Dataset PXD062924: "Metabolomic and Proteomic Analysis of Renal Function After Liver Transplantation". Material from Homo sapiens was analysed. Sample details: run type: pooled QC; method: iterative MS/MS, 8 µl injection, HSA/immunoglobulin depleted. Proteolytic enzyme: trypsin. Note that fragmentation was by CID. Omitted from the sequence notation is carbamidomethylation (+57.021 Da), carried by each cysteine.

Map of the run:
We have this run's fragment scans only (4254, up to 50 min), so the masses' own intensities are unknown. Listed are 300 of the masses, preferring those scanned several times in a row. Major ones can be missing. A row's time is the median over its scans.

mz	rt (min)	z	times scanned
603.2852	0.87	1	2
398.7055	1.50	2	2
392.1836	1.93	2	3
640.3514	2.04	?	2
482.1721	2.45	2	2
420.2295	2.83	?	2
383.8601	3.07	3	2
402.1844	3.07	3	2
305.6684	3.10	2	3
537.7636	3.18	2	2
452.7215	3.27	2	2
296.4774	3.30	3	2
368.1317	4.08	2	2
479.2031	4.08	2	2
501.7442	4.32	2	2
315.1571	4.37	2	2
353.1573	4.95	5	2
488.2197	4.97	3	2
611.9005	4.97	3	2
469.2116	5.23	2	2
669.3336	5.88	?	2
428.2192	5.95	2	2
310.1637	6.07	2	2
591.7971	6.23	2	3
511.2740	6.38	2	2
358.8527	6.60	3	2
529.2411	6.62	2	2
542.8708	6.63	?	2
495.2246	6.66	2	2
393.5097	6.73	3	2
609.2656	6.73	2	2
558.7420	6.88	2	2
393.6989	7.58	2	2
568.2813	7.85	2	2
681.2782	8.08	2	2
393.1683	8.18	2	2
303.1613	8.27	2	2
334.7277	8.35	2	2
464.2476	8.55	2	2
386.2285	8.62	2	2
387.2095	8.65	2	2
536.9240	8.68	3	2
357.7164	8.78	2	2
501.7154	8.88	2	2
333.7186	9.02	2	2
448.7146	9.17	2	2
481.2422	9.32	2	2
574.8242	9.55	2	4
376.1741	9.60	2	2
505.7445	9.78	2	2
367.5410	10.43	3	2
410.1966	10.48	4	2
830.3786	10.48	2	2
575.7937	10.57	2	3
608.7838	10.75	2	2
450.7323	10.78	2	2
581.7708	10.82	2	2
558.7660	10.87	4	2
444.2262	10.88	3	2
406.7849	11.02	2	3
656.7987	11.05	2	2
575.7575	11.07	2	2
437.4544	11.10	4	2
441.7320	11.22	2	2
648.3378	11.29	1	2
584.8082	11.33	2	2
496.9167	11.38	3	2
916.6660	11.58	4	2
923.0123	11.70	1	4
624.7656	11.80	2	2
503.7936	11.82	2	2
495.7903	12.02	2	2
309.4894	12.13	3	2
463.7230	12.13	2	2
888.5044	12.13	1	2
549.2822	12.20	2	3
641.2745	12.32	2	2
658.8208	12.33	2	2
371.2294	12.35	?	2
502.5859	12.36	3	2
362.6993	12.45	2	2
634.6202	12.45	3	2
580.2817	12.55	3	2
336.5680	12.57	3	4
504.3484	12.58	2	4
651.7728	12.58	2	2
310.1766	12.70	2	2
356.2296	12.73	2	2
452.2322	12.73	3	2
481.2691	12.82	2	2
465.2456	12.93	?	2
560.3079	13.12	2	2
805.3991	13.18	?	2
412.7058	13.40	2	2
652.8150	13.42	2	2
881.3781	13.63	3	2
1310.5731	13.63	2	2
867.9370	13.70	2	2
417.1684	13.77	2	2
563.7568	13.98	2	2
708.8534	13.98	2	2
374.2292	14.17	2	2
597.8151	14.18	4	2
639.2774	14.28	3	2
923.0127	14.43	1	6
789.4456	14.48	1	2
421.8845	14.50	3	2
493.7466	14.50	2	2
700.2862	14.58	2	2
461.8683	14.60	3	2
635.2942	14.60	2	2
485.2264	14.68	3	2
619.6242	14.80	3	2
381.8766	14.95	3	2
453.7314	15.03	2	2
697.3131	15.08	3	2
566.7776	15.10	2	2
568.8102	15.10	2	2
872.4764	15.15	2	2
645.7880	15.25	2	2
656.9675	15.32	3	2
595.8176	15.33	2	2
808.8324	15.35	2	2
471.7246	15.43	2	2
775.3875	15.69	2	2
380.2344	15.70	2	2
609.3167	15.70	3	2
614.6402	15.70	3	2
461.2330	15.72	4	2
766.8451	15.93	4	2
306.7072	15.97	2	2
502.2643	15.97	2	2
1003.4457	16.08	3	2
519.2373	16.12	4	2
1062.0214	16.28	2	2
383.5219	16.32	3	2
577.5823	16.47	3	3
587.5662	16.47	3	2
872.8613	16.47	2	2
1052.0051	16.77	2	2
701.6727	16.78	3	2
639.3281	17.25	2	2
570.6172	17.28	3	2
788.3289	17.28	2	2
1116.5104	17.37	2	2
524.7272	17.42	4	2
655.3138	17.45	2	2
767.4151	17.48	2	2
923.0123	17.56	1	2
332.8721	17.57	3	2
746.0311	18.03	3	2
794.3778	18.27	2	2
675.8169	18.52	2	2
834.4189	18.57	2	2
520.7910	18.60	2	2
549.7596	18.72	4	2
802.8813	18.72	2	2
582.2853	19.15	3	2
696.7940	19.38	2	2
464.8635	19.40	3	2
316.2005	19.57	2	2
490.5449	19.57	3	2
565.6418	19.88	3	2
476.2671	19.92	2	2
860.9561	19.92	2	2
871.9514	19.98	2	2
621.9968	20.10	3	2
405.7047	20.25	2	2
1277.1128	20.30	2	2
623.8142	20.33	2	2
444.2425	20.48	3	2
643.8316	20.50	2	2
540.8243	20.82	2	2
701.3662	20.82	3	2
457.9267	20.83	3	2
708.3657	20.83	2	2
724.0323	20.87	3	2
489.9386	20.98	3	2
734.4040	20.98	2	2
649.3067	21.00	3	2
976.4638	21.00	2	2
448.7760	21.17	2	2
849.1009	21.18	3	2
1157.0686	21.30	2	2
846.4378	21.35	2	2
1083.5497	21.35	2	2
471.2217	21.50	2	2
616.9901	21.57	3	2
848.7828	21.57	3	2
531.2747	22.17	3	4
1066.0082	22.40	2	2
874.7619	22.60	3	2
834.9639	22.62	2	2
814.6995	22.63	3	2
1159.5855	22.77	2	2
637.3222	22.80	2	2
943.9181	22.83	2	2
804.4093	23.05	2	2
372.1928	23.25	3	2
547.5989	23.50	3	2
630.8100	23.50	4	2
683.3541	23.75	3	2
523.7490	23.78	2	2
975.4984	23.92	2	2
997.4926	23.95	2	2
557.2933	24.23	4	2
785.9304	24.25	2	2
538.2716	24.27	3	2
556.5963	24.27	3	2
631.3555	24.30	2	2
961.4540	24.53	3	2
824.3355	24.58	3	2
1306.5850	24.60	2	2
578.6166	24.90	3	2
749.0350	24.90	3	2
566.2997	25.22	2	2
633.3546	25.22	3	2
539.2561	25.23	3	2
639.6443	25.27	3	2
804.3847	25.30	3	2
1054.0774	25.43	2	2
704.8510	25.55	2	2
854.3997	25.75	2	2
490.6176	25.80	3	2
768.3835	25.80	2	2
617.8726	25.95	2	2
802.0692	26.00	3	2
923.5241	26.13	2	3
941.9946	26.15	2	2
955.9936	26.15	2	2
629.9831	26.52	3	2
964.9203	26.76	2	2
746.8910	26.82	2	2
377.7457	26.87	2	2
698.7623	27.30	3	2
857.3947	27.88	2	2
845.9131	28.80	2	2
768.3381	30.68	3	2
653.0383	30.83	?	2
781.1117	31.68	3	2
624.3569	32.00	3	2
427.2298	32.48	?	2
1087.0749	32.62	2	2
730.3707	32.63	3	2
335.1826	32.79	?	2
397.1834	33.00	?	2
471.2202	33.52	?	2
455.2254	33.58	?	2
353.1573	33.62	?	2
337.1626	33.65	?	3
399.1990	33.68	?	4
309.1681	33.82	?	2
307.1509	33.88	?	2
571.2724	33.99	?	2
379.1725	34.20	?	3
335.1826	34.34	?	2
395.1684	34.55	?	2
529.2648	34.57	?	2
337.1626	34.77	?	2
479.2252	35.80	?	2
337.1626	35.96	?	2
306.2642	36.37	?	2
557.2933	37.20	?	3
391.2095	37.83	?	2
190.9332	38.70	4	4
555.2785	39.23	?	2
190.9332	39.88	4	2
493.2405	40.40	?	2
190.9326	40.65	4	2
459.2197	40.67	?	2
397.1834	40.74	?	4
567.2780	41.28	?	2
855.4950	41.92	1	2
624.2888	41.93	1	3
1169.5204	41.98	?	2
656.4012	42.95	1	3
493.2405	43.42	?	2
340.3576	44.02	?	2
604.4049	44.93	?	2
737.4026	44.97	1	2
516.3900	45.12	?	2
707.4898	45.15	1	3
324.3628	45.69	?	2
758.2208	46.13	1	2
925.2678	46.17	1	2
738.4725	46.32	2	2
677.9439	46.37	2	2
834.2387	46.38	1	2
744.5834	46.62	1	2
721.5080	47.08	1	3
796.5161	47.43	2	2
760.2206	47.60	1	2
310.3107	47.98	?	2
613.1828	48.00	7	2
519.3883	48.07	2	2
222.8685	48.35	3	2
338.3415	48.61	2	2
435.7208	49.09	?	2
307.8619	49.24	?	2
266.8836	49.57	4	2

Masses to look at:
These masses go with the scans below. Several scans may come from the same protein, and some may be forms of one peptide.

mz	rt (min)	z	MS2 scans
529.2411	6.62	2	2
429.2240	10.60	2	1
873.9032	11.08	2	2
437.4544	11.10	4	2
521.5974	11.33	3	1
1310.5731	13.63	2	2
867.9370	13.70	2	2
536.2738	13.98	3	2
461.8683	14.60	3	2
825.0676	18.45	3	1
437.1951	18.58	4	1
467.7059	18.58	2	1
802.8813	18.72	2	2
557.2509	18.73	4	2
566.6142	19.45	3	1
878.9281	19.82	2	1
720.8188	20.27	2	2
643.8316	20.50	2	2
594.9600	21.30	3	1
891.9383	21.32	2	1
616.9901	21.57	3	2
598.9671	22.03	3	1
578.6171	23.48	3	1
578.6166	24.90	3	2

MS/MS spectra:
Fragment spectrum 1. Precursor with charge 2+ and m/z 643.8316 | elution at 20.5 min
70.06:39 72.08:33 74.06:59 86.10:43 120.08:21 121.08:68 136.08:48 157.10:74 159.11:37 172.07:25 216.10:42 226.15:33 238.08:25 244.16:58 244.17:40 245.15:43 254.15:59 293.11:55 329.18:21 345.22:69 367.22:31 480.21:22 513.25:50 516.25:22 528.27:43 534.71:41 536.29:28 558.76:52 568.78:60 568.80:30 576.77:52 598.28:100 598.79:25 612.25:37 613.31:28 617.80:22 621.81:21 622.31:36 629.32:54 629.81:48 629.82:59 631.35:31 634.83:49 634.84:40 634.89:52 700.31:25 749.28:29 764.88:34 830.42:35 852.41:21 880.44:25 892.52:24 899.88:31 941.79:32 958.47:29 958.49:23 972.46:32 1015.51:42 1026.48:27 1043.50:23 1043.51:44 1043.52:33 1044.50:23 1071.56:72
Sequence: TNLESILSYPK with a sodium ion in place of a proton (+21.982 Da) (unlocalised) (good, 90%)
From: Plasma protease C1 inhibitor (SERPING1, P05155)
Explained peaks: Imm-P at 70.06; Imm-L/I at 86.10; Imm-Y at 136.08; b2 at 216.10; y2-H2O at 226.15; y2 at 244.16; b3 at 329.18; b4 at 480.21; y9++ at 536.29; p-H2O++ at 634.83; b8 at 880.44; y8 at 958.49; a9 at 1015.51; b9-NH3 at 1026.48; b9 at 1043.50; b9 iso1 at 1044.50; y9 at 1071.56

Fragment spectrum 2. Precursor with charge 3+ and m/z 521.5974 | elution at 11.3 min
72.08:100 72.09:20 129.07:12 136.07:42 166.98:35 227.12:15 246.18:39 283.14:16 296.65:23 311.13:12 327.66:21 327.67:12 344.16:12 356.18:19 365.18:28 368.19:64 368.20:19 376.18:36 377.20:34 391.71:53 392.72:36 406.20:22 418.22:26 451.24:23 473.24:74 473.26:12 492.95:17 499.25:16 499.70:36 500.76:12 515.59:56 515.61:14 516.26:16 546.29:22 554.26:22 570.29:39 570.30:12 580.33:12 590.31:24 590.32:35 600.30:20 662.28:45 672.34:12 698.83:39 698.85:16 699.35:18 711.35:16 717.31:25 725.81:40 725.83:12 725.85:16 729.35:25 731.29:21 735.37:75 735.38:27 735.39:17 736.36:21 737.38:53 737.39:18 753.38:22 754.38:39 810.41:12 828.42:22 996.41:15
Sequence: no confident match

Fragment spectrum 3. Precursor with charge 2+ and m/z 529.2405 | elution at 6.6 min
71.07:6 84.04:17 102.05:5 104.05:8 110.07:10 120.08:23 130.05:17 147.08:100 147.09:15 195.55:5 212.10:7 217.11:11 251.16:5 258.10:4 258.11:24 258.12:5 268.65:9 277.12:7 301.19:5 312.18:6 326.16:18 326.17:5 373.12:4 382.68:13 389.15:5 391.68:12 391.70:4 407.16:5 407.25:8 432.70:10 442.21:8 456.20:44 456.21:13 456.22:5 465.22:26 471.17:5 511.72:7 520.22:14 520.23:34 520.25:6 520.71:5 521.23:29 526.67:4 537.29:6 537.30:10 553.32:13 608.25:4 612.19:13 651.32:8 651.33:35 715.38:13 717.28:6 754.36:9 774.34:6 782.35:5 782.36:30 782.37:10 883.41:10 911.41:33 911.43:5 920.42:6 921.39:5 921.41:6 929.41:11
Sequence: HRLEDMEQ (good, 95%)
From: Plasma protease C1 inhibitor (SERPING1, P05155)
Explained peaks: Imm-E-H2O at 84.04; Imm-E at 102.05; Imm-M at 104.05; Imm-H at 110.07; y1-NH3 at 130.05; y1 at 147.08; y2-H2O at 258.11; b4++ at 268.65; b5++ at 326.16; b6-H2O++ at 382.68; y3-H2O at 389.15; b6++ at 391.68; y3 at 407.16; b3 at 407.25; b7++ at 456.20; p-H2O++ at 520.23; b5 at 651.32; b6 at 782.36; a7 at 883.41; b7 at 911.41; y7 at 920.42

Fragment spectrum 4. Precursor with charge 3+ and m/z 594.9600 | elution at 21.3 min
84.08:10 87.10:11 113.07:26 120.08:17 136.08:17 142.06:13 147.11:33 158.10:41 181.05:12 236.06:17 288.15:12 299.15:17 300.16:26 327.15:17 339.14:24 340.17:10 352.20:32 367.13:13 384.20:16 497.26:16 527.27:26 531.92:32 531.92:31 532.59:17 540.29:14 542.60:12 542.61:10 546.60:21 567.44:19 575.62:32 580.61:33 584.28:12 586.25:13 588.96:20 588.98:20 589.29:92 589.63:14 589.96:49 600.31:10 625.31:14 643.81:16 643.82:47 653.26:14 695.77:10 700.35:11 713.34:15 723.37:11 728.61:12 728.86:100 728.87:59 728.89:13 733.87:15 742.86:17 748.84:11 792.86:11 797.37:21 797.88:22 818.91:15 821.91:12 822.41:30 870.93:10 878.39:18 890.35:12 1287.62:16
Sequence: [+26.0157]-NWGLSFYADKPETTK (good, 85%); or something unlisted (speculative, 15%)
From: Alpha-1-acid glycoprotein 2 (ORM2, P19652)
Explained peaks: a1 at 113.07; Imm-F at 120.08; Imm-Y at 136.08; y1 at 147.11; y5++ at 288.15; a2 at 299.15; b2 at 327.15; y6++ at 352.20; b3-NH3 at 367.13; b4 at 497.26; b5 at 584.28; p-H2O+++ at 588.96; p-NH3+++ at 589.29; y10++ at 600.31; y11++ at 643.82; y12++ at 700.35; b6-H2O at 713.34; y13++ at 728.87; y14++ at 821.91; b11-H2O at 1287.62

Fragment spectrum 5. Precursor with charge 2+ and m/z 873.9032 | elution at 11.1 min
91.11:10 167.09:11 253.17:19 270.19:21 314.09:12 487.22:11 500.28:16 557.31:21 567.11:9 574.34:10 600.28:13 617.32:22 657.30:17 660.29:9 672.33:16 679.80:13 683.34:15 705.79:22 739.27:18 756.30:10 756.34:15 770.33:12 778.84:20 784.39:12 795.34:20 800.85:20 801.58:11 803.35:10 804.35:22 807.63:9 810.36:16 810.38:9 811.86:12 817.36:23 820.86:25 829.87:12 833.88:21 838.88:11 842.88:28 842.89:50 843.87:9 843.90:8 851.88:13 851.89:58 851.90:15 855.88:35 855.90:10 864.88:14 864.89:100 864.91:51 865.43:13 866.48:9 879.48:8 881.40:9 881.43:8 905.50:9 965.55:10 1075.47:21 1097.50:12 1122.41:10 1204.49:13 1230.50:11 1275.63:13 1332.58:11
Sequence: unidentified

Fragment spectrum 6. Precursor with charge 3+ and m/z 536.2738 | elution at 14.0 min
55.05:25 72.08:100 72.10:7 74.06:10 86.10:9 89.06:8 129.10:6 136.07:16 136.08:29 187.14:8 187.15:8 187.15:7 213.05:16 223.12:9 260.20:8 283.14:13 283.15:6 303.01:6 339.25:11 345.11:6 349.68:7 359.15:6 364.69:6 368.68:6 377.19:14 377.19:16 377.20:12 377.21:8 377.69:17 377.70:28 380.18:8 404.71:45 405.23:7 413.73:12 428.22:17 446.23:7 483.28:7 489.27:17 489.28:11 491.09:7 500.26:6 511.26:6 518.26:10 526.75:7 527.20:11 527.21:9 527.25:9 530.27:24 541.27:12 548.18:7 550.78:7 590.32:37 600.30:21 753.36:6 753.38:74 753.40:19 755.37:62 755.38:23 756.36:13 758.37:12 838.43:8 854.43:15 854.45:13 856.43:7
Sequence: [+26.0157]-LRTEGDGVYTLNDK (tentative, 60%); or something unlisted (tentative, 40%)
From: Haptoglobin (HP, P00738) (or a close relative), if the peptide is right
Explained peaks: Imm-V at 72.08; y1++ at 74.06; Imm-L/I at 86.10; y1-H2O at 129.10; Imm-Y at 136.08; b6++ at 349.68; y3-NH3 at 359.15; y6-NH3++ at 368.68; y6++ at 377.19; y8-H2O++ at 446.23; y4 at 489.27; b9-H2O++ at 500.26; p-H2O+++ at 530.27; y10++ at 541.27; b10-H2O++ at 550.78; y5 at 590.32; y6 at 753.38; b7 at 755.37; b8 at 854.43

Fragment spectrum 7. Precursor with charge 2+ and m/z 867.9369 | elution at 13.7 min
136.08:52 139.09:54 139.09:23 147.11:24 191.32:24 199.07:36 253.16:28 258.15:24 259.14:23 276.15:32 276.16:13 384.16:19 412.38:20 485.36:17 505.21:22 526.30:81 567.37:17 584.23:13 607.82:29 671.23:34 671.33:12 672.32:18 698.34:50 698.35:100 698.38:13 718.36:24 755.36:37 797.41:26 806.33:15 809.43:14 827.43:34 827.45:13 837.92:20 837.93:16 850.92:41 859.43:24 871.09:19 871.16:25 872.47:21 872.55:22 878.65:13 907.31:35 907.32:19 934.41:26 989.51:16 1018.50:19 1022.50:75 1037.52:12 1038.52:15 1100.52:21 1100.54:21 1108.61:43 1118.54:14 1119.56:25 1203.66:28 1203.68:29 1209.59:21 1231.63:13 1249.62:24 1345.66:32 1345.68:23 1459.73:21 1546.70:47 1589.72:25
Sequence: [+26.0157]-LRTEGDGVYTLNNEK (tentative, 50%); or something unlisted (tentative, 50%)
From: Haptoglobin (HP, P00738), if the peptide is right
Explained peaks: Imm-Y at 136.08; y1 at 147.11; y2-H2O at 258.15; y2 at 276.15; b4 at 526.30; b6 at 698.35; y6 at 718.36; b7 at 755.36; p-NH3++ at 859.43; y9 at 1037.52; y9 iso1 at 1038.52; b10-H2O at 1100.54; b10 at 1118.54; y11 at 1209.59; b11 at 1231.63; b12 at 1345.68; b13 at 1459.73

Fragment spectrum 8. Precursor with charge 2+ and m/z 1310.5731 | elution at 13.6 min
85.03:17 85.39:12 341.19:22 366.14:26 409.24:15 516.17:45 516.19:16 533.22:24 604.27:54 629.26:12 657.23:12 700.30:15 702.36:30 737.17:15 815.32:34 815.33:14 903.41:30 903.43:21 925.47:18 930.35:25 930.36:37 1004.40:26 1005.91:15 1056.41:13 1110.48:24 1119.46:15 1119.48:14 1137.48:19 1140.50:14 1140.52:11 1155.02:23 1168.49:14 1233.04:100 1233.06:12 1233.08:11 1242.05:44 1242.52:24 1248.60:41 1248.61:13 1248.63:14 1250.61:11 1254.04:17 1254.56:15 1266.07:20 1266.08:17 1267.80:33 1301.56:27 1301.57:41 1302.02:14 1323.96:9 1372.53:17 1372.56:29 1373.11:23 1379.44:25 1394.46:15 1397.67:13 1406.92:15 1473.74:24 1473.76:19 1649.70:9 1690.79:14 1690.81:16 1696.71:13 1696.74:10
Sequence: LPECEADDGCPKPPEIAHGYVEH (good, 90%)
From: Haptoglobin (HP, P00738)
Explained peaks: internal PECE at 516.17; y5 at 604.27; b5 at 629.26; b6 at 700.30; b7 at 815.32; y16++ at 903.41; y8 at 925.47; b8 at 930.35; b20-NH3++ at 1110.48; b22++ at 1233.04; y11 at 1248.60; y22++ at 1254.04; p-H2O++ at 1301.57; b12 at 1372.56; y13 at 1473.74; y15 at 1690.81

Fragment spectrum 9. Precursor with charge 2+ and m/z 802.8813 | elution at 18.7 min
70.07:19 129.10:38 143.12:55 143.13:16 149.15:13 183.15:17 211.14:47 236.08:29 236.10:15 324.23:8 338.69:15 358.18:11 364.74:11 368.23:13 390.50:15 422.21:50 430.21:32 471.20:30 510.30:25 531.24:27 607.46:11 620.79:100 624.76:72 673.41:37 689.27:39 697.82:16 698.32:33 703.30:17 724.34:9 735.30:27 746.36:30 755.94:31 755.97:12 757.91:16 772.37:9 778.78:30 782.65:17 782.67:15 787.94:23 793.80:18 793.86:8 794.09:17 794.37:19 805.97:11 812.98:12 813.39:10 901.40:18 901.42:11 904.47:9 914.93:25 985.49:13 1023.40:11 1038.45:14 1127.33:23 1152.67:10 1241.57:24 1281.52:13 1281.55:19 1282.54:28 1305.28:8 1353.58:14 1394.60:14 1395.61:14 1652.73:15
Sequence: PILNEHTFCAGMSK (fair, 65%); or something unlisted (speculative, 35%)
From: Haptoglobin (HP, P00738), if the peptide is right
Explained peaks: Imm-P at 70.07; a2 at 183.15; b2 at 211.14; b3 at 324.23; y4 at 422.21; b11++ at 620.79; y12++ at 697.82; p-H2O++ at 793.86; p-NH3++ at 794.37; y8 at 901.40; y9 at 1038.45; y11 at 1281.52; b12-H2O at 1353.58; y12 at 1394.60; y12 iso1 at 1395.61

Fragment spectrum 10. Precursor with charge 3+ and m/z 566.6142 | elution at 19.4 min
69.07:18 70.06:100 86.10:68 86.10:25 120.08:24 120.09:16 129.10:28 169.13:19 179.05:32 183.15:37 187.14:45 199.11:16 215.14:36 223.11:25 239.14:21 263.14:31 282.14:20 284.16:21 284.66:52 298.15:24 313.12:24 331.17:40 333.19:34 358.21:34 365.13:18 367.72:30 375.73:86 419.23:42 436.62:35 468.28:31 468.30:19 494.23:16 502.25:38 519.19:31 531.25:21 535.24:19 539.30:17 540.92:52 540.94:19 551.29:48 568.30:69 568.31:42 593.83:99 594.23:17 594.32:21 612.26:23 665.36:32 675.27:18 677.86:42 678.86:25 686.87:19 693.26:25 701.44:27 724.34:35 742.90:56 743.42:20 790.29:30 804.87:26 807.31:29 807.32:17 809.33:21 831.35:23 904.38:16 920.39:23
Sequence: SPVGVQPILNEHTFC (firm, 99%)
From: Haptoglobin (HP, P00738) (or a close relative)
Explained peaks: Imm-P at 70.06; Imm-L/I at 86.10; Imm-F at 120.08; y1 at 179.05; b3 at 284.16; b6-NH3 at 551.29; b6 at 568.31; b7 at 665.36; b13-H2O++ at 677.86; b13++ at 686.87; y5 at 693.26; y6-NH3 at 790.29; y6 at 807.31; y7 at 920.39

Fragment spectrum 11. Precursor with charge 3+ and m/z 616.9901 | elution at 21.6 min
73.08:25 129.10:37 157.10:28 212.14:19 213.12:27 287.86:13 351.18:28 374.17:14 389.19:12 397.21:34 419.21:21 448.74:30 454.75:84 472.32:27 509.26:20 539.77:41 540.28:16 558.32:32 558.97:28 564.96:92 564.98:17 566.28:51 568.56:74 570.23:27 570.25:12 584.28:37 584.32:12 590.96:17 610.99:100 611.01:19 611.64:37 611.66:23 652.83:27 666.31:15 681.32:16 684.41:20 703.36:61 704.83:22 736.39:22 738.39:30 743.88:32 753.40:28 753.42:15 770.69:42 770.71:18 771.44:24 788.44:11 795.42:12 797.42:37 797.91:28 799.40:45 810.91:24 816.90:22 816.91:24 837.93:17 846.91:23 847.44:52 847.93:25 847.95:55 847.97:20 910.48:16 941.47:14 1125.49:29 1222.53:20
Sequence: unassigned

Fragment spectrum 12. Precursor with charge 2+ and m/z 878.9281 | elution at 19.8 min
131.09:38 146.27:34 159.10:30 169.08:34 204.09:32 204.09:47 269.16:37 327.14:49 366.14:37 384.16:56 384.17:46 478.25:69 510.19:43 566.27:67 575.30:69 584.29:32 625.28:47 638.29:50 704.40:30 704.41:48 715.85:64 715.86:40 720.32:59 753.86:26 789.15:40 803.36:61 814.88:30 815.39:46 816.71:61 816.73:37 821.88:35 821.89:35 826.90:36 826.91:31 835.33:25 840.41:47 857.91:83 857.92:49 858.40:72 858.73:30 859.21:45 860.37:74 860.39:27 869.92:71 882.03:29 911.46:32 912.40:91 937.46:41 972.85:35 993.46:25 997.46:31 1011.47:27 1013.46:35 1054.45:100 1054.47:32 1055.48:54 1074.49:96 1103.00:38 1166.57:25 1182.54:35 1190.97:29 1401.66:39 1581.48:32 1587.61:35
Sequence: NWGLSFYADKPETTK (good, 90%)
From: Alpha-1-acid glycoprotein 2 (ORM2, P19652)
Explained peaks: y4 at 478.25; y5 at 575.30; y14++ at 821.89; p-H2O++ at 869.92; b9 at 1054.47; b10 at 1182.54

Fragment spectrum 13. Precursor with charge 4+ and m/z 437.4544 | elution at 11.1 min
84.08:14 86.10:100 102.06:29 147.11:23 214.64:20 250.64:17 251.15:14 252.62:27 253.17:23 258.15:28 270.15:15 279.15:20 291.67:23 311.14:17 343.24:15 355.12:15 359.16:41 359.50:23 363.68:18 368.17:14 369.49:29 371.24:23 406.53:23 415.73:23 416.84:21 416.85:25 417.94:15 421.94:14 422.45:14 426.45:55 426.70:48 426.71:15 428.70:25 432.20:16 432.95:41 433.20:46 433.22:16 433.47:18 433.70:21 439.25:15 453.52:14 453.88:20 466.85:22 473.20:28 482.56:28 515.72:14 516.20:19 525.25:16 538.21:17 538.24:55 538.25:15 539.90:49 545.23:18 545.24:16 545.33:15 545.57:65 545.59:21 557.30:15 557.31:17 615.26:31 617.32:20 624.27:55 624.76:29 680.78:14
Sequence: LRTEGDGVYTLNNEK + a calcium ion in place of two protons (+37.947 Da) (site open) (good, 90%)
From: Haptoglobin (HP, P00738)
Explained peaks: Imm-K-NH3 at 84.08; Imm-L/I at 86.10; Imm-E at 102.06; y1 at 147.11; b4++ at 250.64; y4++ at 252.62; b2-NH3 at 253.17; b5-H2O++ at 270.15; b5++ at 279.15; a3 at 343.24; b3 at 371.24; p-H2O++++ at 432.95; p-NH3++++ at 433.20; y14+++ at 545.24; b5 at 557.31; y11-H2O++ at 615.26; y5 at 617.32; y11++ at 624.27

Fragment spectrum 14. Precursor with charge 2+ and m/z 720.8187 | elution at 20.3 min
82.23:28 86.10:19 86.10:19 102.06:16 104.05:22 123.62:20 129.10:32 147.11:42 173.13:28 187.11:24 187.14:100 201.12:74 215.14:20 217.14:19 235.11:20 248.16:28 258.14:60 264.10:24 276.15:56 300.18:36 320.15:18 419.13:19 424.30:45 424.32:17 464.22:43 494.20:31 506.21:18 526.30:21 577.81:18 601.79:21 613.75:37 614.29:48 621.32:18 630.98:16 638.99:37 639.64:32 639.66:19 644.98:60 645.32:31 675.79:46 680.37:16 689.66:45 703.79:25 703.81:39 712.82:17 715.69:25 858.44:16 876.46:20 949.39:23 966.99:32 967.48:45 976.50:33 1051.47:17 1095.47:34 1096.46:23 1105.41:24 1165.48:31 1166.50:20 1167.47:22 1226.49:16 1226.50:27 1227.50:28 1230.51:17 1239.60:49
Sequence: TLMFGSYLDDEK + a sodium ion in place of a proton (+21.982 Da) (site open) (speculative, 30%); or something unlisted (fair, 70%)
From: Alpha-1-acid glycoprotein 2 (ORM2, P19652), if the peptide is right
Explained peaks: Imm-L/I at 86.10; Imm-E at 102.06; Imm-M at 104.05; y1-H2O at 129.10; y1 at 147.11; a2 at 187.14; b2 at 215.14; y2-H2O at 258.14; y2 at 276.15; y10++ at 613.75; y9 at 1095.47; b10 at 1165.48; y10 at 1226.50; y10 iso1 at 1227.50

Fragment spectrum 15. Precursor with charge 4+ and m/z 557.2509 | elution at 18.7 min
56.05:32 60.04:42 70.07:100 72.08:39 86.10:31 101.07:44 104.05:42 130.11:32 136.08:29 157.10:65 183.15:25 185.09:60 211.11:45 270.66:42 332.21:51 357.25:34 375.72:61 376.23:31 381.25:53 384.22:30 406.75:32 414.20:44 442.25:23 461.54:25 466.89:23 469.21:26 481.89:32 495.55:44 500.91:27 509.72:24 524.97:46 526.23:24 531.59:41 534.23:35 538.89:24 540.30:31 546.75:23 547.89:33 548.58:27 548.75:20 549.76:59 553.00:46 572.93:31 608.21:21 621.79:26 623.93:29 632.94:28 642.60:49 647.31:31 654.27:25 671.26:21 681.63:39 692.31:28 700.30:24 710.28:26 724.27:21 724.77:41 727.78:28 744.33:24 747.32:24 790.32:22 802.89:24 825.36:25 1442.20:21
Sequence: none found

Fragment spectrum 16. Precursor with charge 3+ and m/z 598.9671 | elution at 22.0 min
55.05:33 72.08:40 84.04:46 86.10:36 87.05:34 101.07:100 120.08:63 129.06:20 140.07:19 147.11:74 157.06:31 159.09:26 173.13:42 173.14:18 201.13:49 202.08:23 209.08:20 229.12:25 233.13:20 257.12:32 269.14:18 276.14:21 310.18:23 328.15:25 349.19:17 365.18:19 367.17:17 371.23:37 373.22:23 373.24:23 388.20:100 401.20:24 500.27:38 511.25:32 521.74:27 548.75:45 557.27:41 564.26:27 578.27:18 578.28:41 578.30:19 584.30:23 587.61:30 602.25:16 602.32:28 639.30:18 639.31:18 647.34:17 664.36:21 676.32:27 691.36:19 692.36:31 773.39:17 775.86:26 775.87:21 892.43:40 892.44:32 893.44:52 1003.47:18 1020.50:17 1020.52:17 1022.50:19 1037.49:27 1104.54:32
Sequence: VEGLTFQQNSLNWMK (firm, 99%)
From: Angiotensinogen (AGT, P01019)
Explained peaks: Imm-V at 72.08; Imm-E-H2O at 84.04; Imm-L/I at 86.10; Imm-N at 87.05; Imm-Q at 101.07; Imm-F at 120.08; y1 at 147.11; Imm-W at 159.09; a2 at 201.13; b2 at 229.12; internal EGLT at 401.20; b5 at 500.27; y4 at 578.27; y10-H2O++ at 639.31; b6 at 647.34; y5 at 691.36; y7 at 892.43; y8-NH3 at 1003.47; y8 at 1020.50; b10 at 1104.54

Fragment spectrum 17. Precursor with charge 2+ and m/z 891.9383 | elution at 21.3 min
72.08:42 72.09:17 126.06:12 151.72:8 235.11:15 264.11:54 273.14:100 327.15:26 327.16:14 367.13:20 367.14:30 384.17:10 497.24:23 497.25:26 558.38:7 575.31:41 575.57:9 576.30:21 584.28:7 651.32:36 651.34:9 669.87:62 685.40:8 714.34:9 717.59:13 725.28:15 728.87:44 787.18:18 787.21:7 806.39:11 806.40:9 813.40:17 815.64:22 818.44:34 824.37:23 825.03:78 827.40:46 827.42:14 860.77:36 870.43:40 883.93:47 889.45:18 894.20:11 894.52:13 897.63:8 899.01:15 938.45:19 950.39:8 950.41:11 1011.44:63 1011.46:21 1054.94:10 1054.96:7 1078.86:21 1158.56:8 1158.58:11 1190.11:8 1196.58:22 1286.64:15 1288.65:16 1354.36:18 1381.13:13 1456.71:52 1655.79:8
The same neutral mass as scan 4, at another charge and at about the same time. The peaks in common include scan 4's b2, b4, b5 and y13++.
Sequence: [+26.0157]-NWGLSFYADKPETTK (tentative, 60%); or something unlisted (tentative, 40%)
From: Alpha-1-acid glycoprotein 2 (ORM2, P19652), if the peptide is right
Explained peaks: b2 at 327.15; b3-NH3 at 367.14; b3 at 384.17; b4 at 497.25; y5 at 575.31; b5 at 584.28; y6-H2O at 685.40; y13++ at 728.87; y14-NH3++ at 813.40; y7 at 818.44; y8 at 889.45; y11 at 1286.64; y13 at 1456.71

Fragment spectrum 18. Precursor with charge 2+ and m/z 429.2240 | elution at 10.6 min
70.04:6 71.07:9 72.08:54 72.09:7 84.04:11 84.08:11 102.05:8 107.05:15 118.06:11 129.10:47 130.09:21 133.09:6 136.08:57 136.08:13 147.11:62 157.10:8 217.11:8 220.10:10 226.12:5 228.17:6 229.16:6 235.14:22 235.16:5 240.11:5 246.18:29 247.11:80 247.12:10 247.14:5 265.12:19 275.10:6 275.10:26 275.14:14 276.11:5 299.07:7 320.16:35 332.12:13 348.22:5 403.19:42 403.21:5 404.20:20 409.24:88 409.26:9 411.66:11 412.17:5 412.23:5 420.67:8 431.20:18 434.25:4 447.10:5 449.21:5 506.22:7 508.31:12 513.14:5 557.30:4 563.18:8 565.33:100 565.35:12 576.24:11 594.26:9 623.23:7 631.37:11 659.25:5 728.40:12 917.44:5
Sequence: EYGVYVK (firm, 99%)
From: Haptoglobin (HP, P00738) (or a close relative)
Explained peaks: Imm-V at 72.08; Imm-E-H2O at 84.04; Imm-K-NH3 at 84.08; a1 at 102.05; y1-H2O at 129.10; y1-NH3 at 130.09; Imm-Y at 136.08; y1 at 147.11; internal GV at 157.10; y2-H2O at 228.17; y2-NH3 at 229.16; y2 at 246.18; a2 at 265.12; b2-H2O at 275.10; internal YGV at 320.16; b3-H2O at 332.12; y3 at 409.24; b4-H2O at 431.20; b4 at 449.21; y4 at 508.31; y5 at 565.33; b5-H2O at 594.26; y6 at 728.40

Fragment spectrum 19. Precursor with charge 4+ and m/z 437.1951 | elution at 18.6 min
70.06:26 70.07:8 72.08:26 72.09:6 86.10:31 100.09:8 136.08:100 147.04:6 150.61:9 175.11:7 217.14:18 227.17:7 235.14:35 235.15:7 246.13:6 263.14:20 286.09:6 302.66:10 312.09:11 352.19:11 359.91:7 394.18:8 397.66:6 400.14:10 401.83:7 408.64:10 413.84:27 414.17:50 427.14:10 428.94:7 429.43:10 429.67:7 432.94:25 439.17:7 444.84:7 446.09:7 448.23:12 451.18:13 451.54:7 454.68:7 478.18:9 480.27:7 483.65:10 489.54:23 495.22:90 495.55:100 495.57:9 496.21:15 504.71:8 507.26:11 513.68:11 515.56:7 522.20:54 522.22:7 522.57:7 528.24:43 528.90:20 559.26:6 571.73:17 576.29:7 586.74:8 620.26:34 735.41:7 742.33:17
Sequence: YVMLPVADQDQCIR, carrying a calcium ion in place of two protons (+37.947 Da) at an undetermined site (good, 90%)
From: Haptoglobin (HP, P00738)
Explained peaks: Imm-P at 70.06; Imm-V at 72.08; Imm-L/I at 86.10; Imm-Y at 136.08; a2 at 235.14; b2 at 263.14; b3 at 394.18; p-NH3++++ at 432.94; y3 at 448.23; b4 at 507.26; y8-NH3++ at 513.68; y8++ at 522.20; y4-NH3 at 559.26; y9++ at 571.73; y4 at 576.29; y10++ at 620.26; y12++ at 742.33

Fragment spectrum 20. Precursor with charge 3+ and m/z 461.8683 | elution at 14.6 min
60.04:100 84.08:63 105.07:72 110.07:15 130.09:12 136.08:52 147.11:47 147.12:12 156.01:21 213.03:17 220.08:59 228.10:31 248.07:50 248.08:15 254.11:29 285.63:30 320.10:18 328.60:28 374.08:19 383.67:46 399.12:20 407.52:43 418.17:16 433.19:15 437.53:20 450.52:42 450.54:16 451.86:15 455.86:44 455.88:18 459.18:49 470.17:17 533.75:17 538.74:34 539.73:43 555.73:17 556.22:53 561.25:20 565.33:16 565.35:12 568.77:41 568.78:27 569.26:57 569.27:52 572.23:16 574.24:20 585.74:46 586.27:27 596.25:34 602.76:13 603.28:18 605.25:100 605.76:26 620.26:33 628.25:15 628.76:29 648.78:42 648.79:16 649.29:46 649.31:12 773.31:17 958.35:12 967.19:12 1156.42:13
Sequence: SCAVAEYGVYVK and a calcium ion in place of two protons (+37.947 Da), position not fixed by the fragments (tentative, 40%); or something unlisted (tentative, 60%)
From: Haptoglobin (HP, P00738) (or a close relative), if the peptide is right
Explained peaks: a1 at 60.04; Imm-K-NH3 at 84.08; y1-NH3 at 130.09; Imm-Y at 136.08; y1 at 147.11; a2 at 220.08; b2 at 248.07; b4 at 418.17; p-H2O+++ at 455.86; y5 at 565.33; y10++ at 568.77; y10++ iso1 at 569.27; y11++ at 648.78

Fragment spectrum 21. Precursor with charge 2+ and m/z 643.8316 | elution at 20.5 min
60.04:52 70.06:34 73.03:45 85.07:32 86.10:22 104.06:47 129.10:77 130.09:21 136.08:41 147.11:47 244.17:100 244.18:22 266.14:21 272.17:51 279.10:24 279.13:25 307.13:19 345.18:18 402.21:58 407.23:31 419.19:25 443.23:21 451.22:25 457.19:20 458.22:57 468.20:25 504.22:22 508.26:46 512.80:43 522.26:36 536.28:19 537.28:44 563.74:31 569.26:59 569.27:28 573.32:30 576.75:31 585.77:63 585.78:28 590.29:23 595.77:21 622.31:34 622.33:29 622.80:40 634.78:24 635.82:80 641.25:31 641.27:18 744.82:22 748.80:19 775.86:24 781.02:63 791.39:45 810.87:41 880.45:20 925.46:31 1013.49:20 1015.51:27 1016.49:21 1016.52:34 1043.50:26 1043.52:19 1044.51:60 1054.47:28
The same neutral mass and time as scan 1, whose b8, b9, y2 and y9++ are here too. So this is probably the same peptide, although on its own this scan gives no match.
Sequence: unassigned

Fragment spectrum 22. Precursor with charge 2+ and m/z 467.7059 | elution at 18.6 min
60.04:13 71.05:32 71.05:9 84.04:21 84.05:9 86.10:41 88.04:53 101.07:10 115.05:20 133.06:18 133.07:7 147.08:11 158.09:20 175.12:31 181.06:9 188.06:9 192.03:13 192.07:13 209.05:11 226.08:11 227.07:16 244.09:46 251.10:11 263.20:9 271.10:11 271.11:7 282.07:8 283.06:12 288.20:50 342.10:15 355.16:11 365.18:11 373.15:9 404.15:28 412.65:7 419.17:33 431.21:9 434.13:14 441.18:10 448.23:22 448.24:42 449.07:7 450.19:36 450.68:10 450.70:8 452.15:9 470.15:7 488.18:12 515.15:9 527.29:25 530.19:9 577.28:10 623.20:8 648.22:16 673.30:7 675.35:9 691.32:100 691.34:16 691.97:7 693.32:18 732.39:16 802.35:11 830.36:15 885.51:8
Sequence: DQDQCIR (good, 90%)
From: Haptoglobin (HP, P00738)
Explained peaks: Imm-Q-NH3 at 84.04; Imm-L/I at 86.10; a1 at 88.04; Imm-Q at 101.07; y1-NH3 at 158.09; y1 at 175.12; b2-H2O at 226.08; b2-NH3 at 227.07; b2 at 244.09; y2 at 288.20; b3-NH3 at 342.10; y3-NH3 at 431.21; y3 at 448.24; b4-NH3 at 470.15; y5-H2O at 673.30; y5 at 691.32; y6-NH3 at 802.35

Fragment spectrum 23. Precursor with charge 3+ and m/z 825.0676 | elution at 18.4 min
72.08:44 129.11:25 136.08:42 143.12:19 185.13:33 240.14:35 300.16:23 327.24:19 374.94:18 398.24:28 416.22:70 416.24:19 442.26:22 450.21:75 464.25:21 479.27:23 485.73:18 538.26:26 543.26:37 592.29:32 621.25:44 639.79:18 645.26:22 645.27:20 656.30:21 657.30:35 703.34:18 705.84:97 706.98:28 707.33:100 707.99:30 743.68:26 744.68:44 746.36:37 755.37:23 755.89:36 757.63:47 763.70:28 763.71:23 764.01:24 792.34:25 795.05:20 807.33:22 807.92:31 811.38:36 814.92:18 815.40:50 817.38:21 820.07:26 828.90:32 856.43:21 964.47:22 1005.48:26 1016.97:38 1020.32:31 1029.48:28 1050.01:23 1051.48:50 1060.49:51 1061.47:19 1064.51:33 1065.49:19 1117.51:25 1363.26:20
Sequence: ALGISPFHEHAEVVFTANDSGPR with a sodium ion in place of a proton (+21.982 Da) (unlocalised) (tentative, 40%); or something unlisted (tentative, 60%)
From: Transthyretin (TTR, P02766), if the peptide is right
Explained peaks: Imm-V at 72.08; b2 at 185.13; y4 at 416.22; b5 at 442.26; b12++ at 656.30; y12++ at 657.30; b13++ at 705.84; b14-H2O++ at 746.36; b14++ at 755.37; y8 at 817.38; b15++ at 828.90; b19++ at 1029.48; y19-NH3++ at 1051.48

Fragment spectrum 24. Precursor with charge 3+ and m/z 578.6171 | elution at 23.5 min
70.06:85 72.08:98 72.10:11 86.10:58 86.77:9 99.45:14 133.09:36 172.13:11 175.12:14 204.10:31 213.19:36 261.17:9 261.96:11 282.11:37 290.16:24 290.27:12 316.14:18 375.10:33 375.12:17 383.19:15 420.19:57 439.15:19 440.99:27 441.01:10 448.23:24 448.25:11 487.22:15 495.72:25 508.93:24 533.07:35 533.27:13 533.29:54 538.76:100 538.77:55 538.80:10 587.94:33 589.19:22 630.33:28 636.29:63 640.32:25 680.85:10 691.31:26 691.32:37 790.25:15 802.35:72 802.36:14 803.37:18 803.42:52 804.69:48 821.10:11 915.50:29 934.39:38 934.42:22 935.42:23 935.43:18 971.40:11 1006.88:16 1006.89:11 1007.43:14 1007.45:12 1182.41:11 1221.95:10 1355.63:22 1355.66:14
Compared with scan 22, this peptide measures about 799.43 Da heavier. The peaks in common include that scan's y1, y3 and y5.
Sequence: [+26.0157]-YVMLPVADQDQCIR (good, 85%); or something unlisted (speculative, 15%)
From: Haptoglobin (HP, P00738)
Explained peaks: Imm-P at 70.06; Imm-V at 72.08; Imm-L/I at 86.10; y1 at 175.12; internal PVAD at 383.19; b3 at 420.19; y3 at 448.23; b4 at 533.27; b5 at 630.33; y5 at 691.32; y6-NH3 at 802.35; y7 at 934.39

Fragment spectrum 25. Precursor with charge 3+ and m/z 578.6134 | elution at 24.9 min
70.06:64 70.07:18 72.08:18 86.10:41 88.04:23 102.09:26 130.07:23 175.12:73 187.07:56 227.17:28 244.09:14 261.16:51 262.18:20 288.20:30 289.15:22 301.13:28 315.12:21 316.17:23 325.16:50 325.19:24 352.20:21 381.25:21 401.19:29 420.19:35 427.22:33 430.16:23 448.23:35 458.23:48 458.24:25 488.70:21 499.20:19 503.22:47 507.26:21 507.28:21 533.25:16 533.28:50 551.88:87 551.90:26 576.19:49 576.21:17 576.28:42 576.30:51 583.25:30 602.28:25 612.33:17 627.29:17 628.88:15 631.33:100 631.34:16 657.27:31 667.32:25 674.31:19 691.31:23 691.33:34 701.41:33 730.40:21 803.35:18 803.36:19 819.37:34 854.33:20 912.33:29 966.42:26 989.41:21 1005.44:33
Same precursor as scan 24. The peaks in common include that scan's b3, b4, y1, y3 and y5.
Sequence: [+26.0157]-YVMLPVADQDQCIR (good, 90%)
From: Haptoglobin (HP, P00738)
Explained peaks: Imm-P at 70.06; Imm-V at 72.08; Imm-L/I at 86.10; Imm-D at 88.04; y1 at 175.12; a2 at 261.16; y2 at 288.20; b2 at 289.15; internal LPVA at 381.25; y6-H2O++ at 401.19; b3 at 420.19; y3 at 448.23; y8++ at 503.22; b4 at 533.28; y4 at 576.30; y5 at 691.31; y6 at 819.37; y8 at 1005.44

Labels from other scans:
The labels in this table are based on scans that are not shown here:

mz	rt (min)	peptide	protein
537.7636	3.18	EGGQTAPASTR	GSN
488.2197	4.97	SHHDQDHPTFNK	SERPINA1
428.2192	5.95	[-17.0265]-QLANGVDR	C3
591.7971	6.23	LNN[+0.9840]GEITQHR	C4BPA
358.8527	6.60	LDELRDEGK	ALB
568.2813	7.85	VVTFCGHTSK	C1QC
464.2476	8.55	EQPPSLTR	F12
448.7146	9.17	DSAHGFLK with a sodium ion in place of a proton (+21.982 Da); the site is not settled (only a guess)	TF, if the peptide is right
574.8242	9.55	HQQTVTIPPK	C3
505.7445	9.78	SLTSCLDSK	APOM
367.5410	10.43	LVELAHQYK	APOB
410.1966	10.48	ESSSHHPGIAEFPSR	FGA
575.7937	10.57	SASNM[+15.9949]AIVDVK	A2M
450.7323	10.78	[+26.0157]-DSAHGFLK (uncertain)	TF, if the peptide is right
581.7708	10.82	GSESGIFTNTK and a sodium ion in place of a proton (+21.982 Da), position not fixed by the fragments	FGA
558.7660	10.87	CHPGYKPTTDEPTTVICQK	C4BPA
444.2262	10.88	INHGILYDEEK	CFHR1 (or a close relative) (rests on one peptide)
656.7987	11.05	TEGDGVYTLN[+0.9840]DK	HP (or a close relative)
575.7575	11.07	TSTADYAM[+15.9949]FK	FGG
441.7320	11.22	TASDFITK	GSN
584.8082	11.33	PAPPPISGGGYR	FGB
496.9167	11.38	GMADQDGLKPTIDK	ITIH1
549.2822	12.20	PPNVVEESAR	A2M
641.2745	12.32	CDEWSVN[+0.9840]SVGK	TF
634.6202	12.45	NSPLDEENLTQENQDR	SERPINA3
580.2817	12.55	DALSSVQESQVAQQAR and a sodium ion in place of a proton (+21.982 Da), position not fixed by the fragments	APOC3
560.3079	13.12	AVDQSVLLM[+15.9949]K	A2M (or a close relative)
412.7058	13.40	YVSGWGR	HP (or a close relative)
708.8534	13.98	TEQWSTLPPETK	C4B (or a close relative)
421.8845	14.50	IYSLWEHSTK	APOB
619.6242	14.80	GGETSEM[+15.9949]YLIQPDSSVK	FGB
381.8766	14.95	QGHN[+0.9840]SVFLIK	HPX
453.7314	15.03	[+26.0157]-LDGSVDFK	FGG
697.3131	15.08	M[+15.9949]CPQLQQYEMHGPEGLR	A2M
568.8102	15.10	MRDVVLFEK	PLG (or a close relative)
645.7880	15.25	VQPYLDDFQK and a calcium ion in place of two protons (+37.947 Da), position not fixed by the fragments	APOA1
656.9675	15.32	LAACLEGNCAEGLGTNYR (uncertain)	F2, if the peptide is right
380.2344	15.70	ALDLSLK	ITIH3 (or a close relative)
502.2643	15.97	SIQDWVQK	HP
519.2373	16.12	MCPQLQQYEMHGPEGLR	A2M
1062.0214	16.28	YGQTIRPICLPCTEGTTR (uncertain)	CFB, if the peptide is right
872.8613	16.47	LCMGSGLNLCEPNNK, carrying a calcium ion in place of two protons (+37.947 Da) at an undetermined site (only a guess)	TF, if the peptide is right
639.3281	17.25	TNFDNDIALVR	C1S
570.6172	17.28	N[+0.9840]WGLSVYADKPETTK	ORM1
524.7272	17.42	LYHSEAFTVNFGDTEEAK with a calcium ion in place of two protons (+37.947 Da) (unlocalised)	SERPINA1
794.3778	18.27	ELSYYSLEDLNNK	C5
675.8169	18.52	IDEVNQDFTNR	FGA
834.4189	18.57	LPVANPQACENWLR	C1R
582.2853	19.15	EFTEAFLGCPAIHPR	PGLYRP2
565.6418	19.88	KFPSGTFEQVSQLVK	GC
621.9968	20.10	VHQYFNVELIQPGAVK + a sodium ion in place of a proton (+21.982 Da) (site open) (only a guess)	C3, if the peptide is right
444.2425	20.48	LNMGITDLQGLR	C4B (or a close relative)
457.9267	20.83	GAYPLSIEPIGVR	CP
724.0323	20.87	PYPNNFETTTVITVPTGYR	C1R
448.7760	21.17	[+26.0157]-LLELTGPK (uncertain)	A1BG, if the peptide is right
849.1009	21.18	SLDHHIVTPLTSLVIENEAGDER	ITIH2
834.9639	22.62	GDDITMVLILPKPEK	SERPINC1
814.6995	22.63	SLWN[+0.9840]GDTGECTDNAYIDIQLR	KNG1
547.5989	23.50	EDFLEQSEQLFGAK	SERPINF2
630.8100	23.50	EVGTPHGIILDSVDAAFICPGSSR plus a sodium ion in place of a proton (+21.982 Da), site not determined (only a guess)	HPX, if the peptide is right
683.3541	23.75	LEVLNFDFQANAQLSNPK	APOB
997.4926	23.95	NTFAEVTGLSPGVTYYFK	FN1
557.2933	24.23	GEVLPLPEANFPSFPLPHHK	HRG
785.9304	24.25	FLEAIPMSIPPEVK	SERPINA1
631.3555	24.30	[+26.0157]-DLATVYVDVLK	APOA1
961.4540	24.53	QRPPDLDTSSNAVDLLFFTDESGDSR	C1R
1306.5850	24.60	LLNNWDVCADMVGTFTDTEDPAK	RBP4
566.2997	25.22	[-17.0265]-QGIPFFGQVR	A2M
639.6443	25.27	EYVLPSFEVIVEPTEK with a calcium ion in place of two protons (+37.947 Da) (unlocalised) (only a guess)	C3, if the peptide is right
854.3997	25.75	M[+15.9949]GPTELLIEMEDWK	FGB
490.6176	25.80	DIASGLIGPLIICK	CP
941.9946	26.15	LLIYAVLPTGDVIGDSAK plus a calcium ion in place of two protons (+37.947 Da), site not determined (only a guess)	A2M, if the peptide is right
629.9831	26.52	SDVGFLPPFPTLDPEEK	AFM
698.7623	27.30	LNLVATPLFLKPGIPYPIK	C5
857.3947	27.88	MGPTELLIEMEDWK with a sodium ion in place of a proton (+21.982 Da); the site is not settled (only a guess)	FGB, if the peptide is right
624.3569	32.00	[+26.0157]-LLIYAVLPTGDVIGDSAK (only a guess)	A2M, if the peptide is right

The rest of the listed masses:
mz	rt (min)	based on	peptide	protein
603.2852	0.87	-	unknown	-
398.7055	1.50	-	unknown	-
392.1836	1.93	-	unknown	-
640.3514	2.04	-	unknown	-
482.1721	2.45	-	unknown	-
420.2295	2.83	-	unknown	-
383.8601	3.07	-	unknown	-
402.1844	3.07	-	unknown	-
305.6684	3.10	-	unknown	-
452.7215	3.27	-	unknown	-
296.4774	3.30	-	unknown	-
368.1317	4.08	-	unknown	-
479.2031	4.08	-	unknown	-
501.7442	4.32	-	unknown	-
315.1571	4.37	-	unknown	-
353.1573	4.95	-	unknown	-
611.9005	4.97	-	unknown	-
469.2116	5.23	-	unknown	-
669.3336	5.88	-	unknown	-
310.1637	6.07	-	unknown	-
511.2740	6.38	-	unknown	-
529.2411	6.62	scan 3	HRLEDMEQ	SERPING1
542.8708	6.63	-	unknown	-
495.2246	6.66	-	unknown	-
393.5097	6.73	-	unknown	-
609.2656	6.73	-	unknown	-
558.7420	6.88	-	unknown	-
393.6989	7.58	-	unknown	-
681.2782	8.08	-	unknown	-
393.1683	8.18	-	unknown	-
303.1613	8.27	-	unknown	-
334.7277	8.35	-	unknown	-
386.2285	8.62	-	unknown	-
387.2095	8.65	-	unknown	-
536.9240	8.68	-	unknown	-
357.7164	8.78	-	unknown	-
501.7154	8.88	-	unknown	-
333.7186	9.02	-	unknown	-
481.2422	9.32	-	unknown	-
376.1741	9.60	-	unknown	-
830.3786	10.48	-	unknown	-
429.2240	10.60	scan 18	EYGVYVK	HP (or a close relative)
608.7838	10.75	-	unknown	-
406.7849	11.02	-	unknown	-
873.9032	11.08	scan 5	unknown	-
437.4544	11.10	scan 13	LRTEGDGVYTLNNEK plus a calcium ion in place of two protons (+37.947 Da), site not determined	HP
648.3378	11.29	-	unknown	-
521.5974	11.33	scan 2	unknown	-
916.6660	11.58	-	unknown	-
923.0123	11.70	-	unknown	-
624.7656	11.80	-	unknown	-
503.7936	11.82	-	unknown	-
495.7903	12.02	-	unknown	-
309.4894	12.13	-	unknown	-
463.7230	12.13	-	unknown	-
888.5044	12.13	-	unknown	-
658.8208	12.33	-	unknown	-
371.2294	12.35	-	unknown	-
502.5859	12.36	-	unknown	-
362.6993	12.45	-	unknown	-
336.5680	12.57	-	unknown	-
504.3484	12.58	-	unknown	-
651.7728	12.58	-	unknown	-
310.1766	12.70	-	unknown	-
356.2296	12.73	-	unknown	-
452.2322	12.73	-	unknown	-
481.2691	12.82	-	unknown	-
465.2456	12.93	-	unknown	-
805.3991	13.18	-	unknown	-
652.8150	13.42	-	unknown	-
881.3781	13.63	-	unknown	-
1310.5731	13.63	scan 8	LPECEADDGCPKPPEIAHGYVEH	HP
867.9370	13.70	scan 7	[+26.0157]-LRTEGDGVYTLNNEK (uncertain)	HP, if the peptide is right
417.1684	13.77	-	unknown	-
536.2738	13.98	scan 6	[+26.0157]-LRTEGDGVYTLNDK (uncertain)	HP (or a close relative), if the peptide is right
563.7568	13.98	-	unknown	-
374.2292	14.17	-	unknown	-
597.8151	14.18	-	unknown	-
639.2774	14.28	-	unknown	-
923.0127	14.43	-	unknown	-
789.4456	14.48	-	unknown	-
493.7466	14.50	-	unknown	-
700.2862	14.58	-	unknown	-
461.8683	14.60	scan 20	SCAVAEYGVYVK plus a calcium ion in place of two protons (+37.947 Da), site not determined (only a guess)	HP (or a close relative), if the peptide is right
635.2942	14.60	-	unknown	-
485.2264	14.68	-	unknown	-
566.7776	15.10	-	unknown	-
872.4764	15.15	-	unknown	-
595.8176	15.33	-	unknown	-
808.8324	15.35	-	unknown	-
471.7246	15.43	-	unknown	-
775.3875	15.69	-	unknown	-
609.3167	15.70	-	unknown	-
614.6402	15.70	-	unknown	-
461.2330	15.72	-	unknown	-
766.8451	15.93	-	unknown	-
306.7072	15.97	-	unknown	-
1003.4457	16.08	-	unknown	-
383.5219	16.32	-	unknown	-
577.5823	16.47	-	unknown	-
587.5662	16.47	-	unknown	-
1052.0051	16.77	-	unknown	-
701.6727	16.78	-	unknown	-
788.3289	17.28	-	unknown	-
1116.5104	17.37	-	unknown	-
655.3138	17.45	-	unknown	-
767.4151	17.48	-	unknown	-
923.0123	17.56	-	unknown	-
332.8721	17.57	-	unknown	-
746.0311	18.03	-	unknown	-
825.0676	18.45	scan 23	ALGISPFHEHAEVVFTANDSGPR with a sodium ion in place of a proton (+21.982 Da); the site is not settled (only a guess)	TTR, if the peptide is right
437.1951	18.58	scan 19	YVMLPVADQDQCIR plus a calcium ion in place of two protons (+37.947 Da), site not determined	HP
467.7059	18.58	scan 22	DQDQCIR	HP
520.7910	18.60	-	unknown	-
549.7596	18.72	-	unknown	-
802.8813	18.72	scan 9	PILNEHTFCAGMSK (uncertain)	HP, if the peptide is right
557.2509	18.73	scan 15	unknown	-
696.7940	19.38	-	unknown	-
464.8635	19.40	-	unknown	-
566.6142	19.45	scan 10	SPVGVQPILNEHTFC	HP (or a close relative)
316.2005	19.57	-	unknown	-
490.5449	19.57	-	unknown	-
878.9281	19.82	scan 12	NWGLSFYADKPETTK	ORM2
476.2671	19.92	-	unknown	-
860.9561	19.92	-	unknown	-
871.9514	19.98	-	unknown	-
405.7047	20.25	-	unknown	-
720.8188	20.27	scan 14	TLMFGSYLDDEK + a sodium ion in place of a proton (+21.982 Da) (site open) (only a guess)	ORM2, if the peptide is right
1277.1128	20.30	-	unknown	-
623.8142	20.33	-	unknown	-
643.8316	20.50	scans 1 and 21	TNLESILSYPK and a sodium ion in place of a proton (+21.982 Da), position not fixed by the fragments	SERPING1
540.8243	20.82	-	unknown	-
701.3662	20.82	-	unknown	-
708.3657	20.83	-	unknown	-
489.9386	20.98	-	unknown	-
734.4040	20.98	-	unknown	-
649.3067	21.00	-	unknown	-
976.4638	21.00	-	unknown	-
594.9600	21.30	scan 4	[+26.0157]-NWGLSFYADKPETTK	ORM2
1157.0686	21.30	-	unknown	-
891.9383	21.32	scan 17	[+26.0157]-NWGLSFYADKPETTK (uncertain)	ORM2, if the peptide is right
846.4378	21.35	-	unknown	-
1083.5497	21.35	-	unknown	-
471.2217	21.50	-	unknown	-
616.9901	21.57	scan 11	unknown	-
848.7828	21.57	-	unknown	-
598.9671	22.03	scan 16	VEGLTFQQNSLNWMK	AGT
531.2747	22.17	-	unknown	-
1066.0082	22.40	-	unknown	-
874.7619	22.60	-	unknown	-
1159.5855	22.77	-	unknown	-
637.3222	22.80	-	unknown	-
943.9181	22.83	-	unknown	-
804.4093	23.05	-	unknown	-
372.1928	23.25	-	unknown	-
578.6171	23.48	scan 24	[+26.0157]-YVMLPVADQDQCIR	HP
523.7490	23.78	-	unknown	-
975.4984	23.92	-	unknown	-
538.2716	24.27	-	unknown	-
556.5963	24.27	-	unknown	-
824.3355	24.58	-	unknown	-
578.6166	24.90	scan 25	[+26.0157]-YVMLPVADQDQCIR	HP
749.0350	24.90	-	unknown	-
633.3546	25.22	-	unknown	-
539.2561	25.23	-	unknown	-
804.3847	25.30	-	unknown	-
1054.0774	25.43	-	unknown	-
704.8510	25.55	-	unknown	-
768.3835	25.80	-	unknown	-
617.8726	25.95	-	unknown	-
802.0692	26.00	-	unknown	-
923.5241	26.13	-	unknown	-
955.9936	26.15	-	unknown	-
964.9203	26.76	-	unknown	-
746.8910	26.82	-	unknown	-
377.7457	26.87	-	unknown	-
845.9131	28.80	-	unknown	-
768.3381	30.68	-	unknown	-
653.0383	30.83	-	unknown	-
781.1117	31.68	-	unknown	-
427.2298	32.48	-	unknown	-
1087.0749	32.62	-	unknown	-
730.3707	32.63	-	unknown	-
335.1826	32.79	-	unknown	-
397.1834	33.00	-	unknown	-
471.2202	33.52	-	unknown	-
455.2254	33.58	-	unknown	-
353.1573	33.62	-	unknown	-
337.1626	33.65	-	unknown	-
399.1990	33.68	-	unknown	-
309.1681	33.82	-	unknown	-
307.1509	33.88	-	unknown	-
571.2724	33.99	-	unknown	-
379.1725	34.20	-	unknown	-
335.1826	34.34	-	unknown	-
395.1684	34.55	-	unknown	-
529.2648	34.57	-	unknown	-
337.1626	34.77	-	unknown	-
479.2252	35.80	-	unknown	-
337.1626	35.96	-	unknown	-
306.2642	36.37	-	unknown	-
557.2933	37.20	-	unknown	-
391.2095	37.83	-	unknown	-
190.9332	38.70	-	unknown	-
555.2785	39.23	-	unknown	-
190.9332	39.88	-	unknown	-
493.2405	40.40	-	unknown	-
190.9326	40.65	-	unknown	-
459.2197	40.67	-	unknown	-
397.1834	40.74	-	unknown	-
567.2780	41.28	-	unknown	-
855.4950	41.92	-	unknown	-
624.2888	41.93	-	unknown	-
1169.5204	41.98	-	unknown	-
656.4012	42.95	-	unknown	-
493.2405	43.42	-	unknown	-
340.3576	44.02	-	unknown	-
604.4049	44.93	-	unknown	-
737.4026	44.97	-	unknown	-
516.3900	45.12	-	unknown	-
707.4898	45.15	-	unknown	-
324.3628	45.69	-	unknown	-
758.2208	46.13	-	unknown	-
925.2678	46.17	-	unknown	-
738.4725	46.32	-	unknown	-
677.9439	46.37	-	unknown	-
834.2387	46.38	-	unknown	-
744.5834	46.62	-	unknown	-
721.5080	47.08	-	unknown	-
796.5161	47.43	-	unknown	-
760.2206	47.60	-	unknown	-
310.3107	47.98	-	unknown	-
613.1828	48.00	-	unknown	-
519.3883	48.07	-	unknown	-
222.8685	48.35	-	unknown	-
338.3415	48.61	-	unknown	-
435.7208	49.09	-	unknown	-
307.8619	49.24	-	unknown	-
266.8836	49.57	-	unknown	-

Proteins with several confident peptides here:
- Scans 1 and 3: 2 peptides of Plasma protease C1 inhibitor (SERPING1, P05155). These scans cover residues 191-201 and 365-372 of its 500 residues.
- Scans 8, 10, 13, 18, 19, 22, 24 and 25: 6 peptides of Haptoglobin (HP, P00738). These scans cover residues 83-105, 117-131, 298-311, 326-340 and 385-391 of its 406 residues. 2 of the peptides could also come from a close relative. Scans 6, 7, 9 and 20 may belong here too.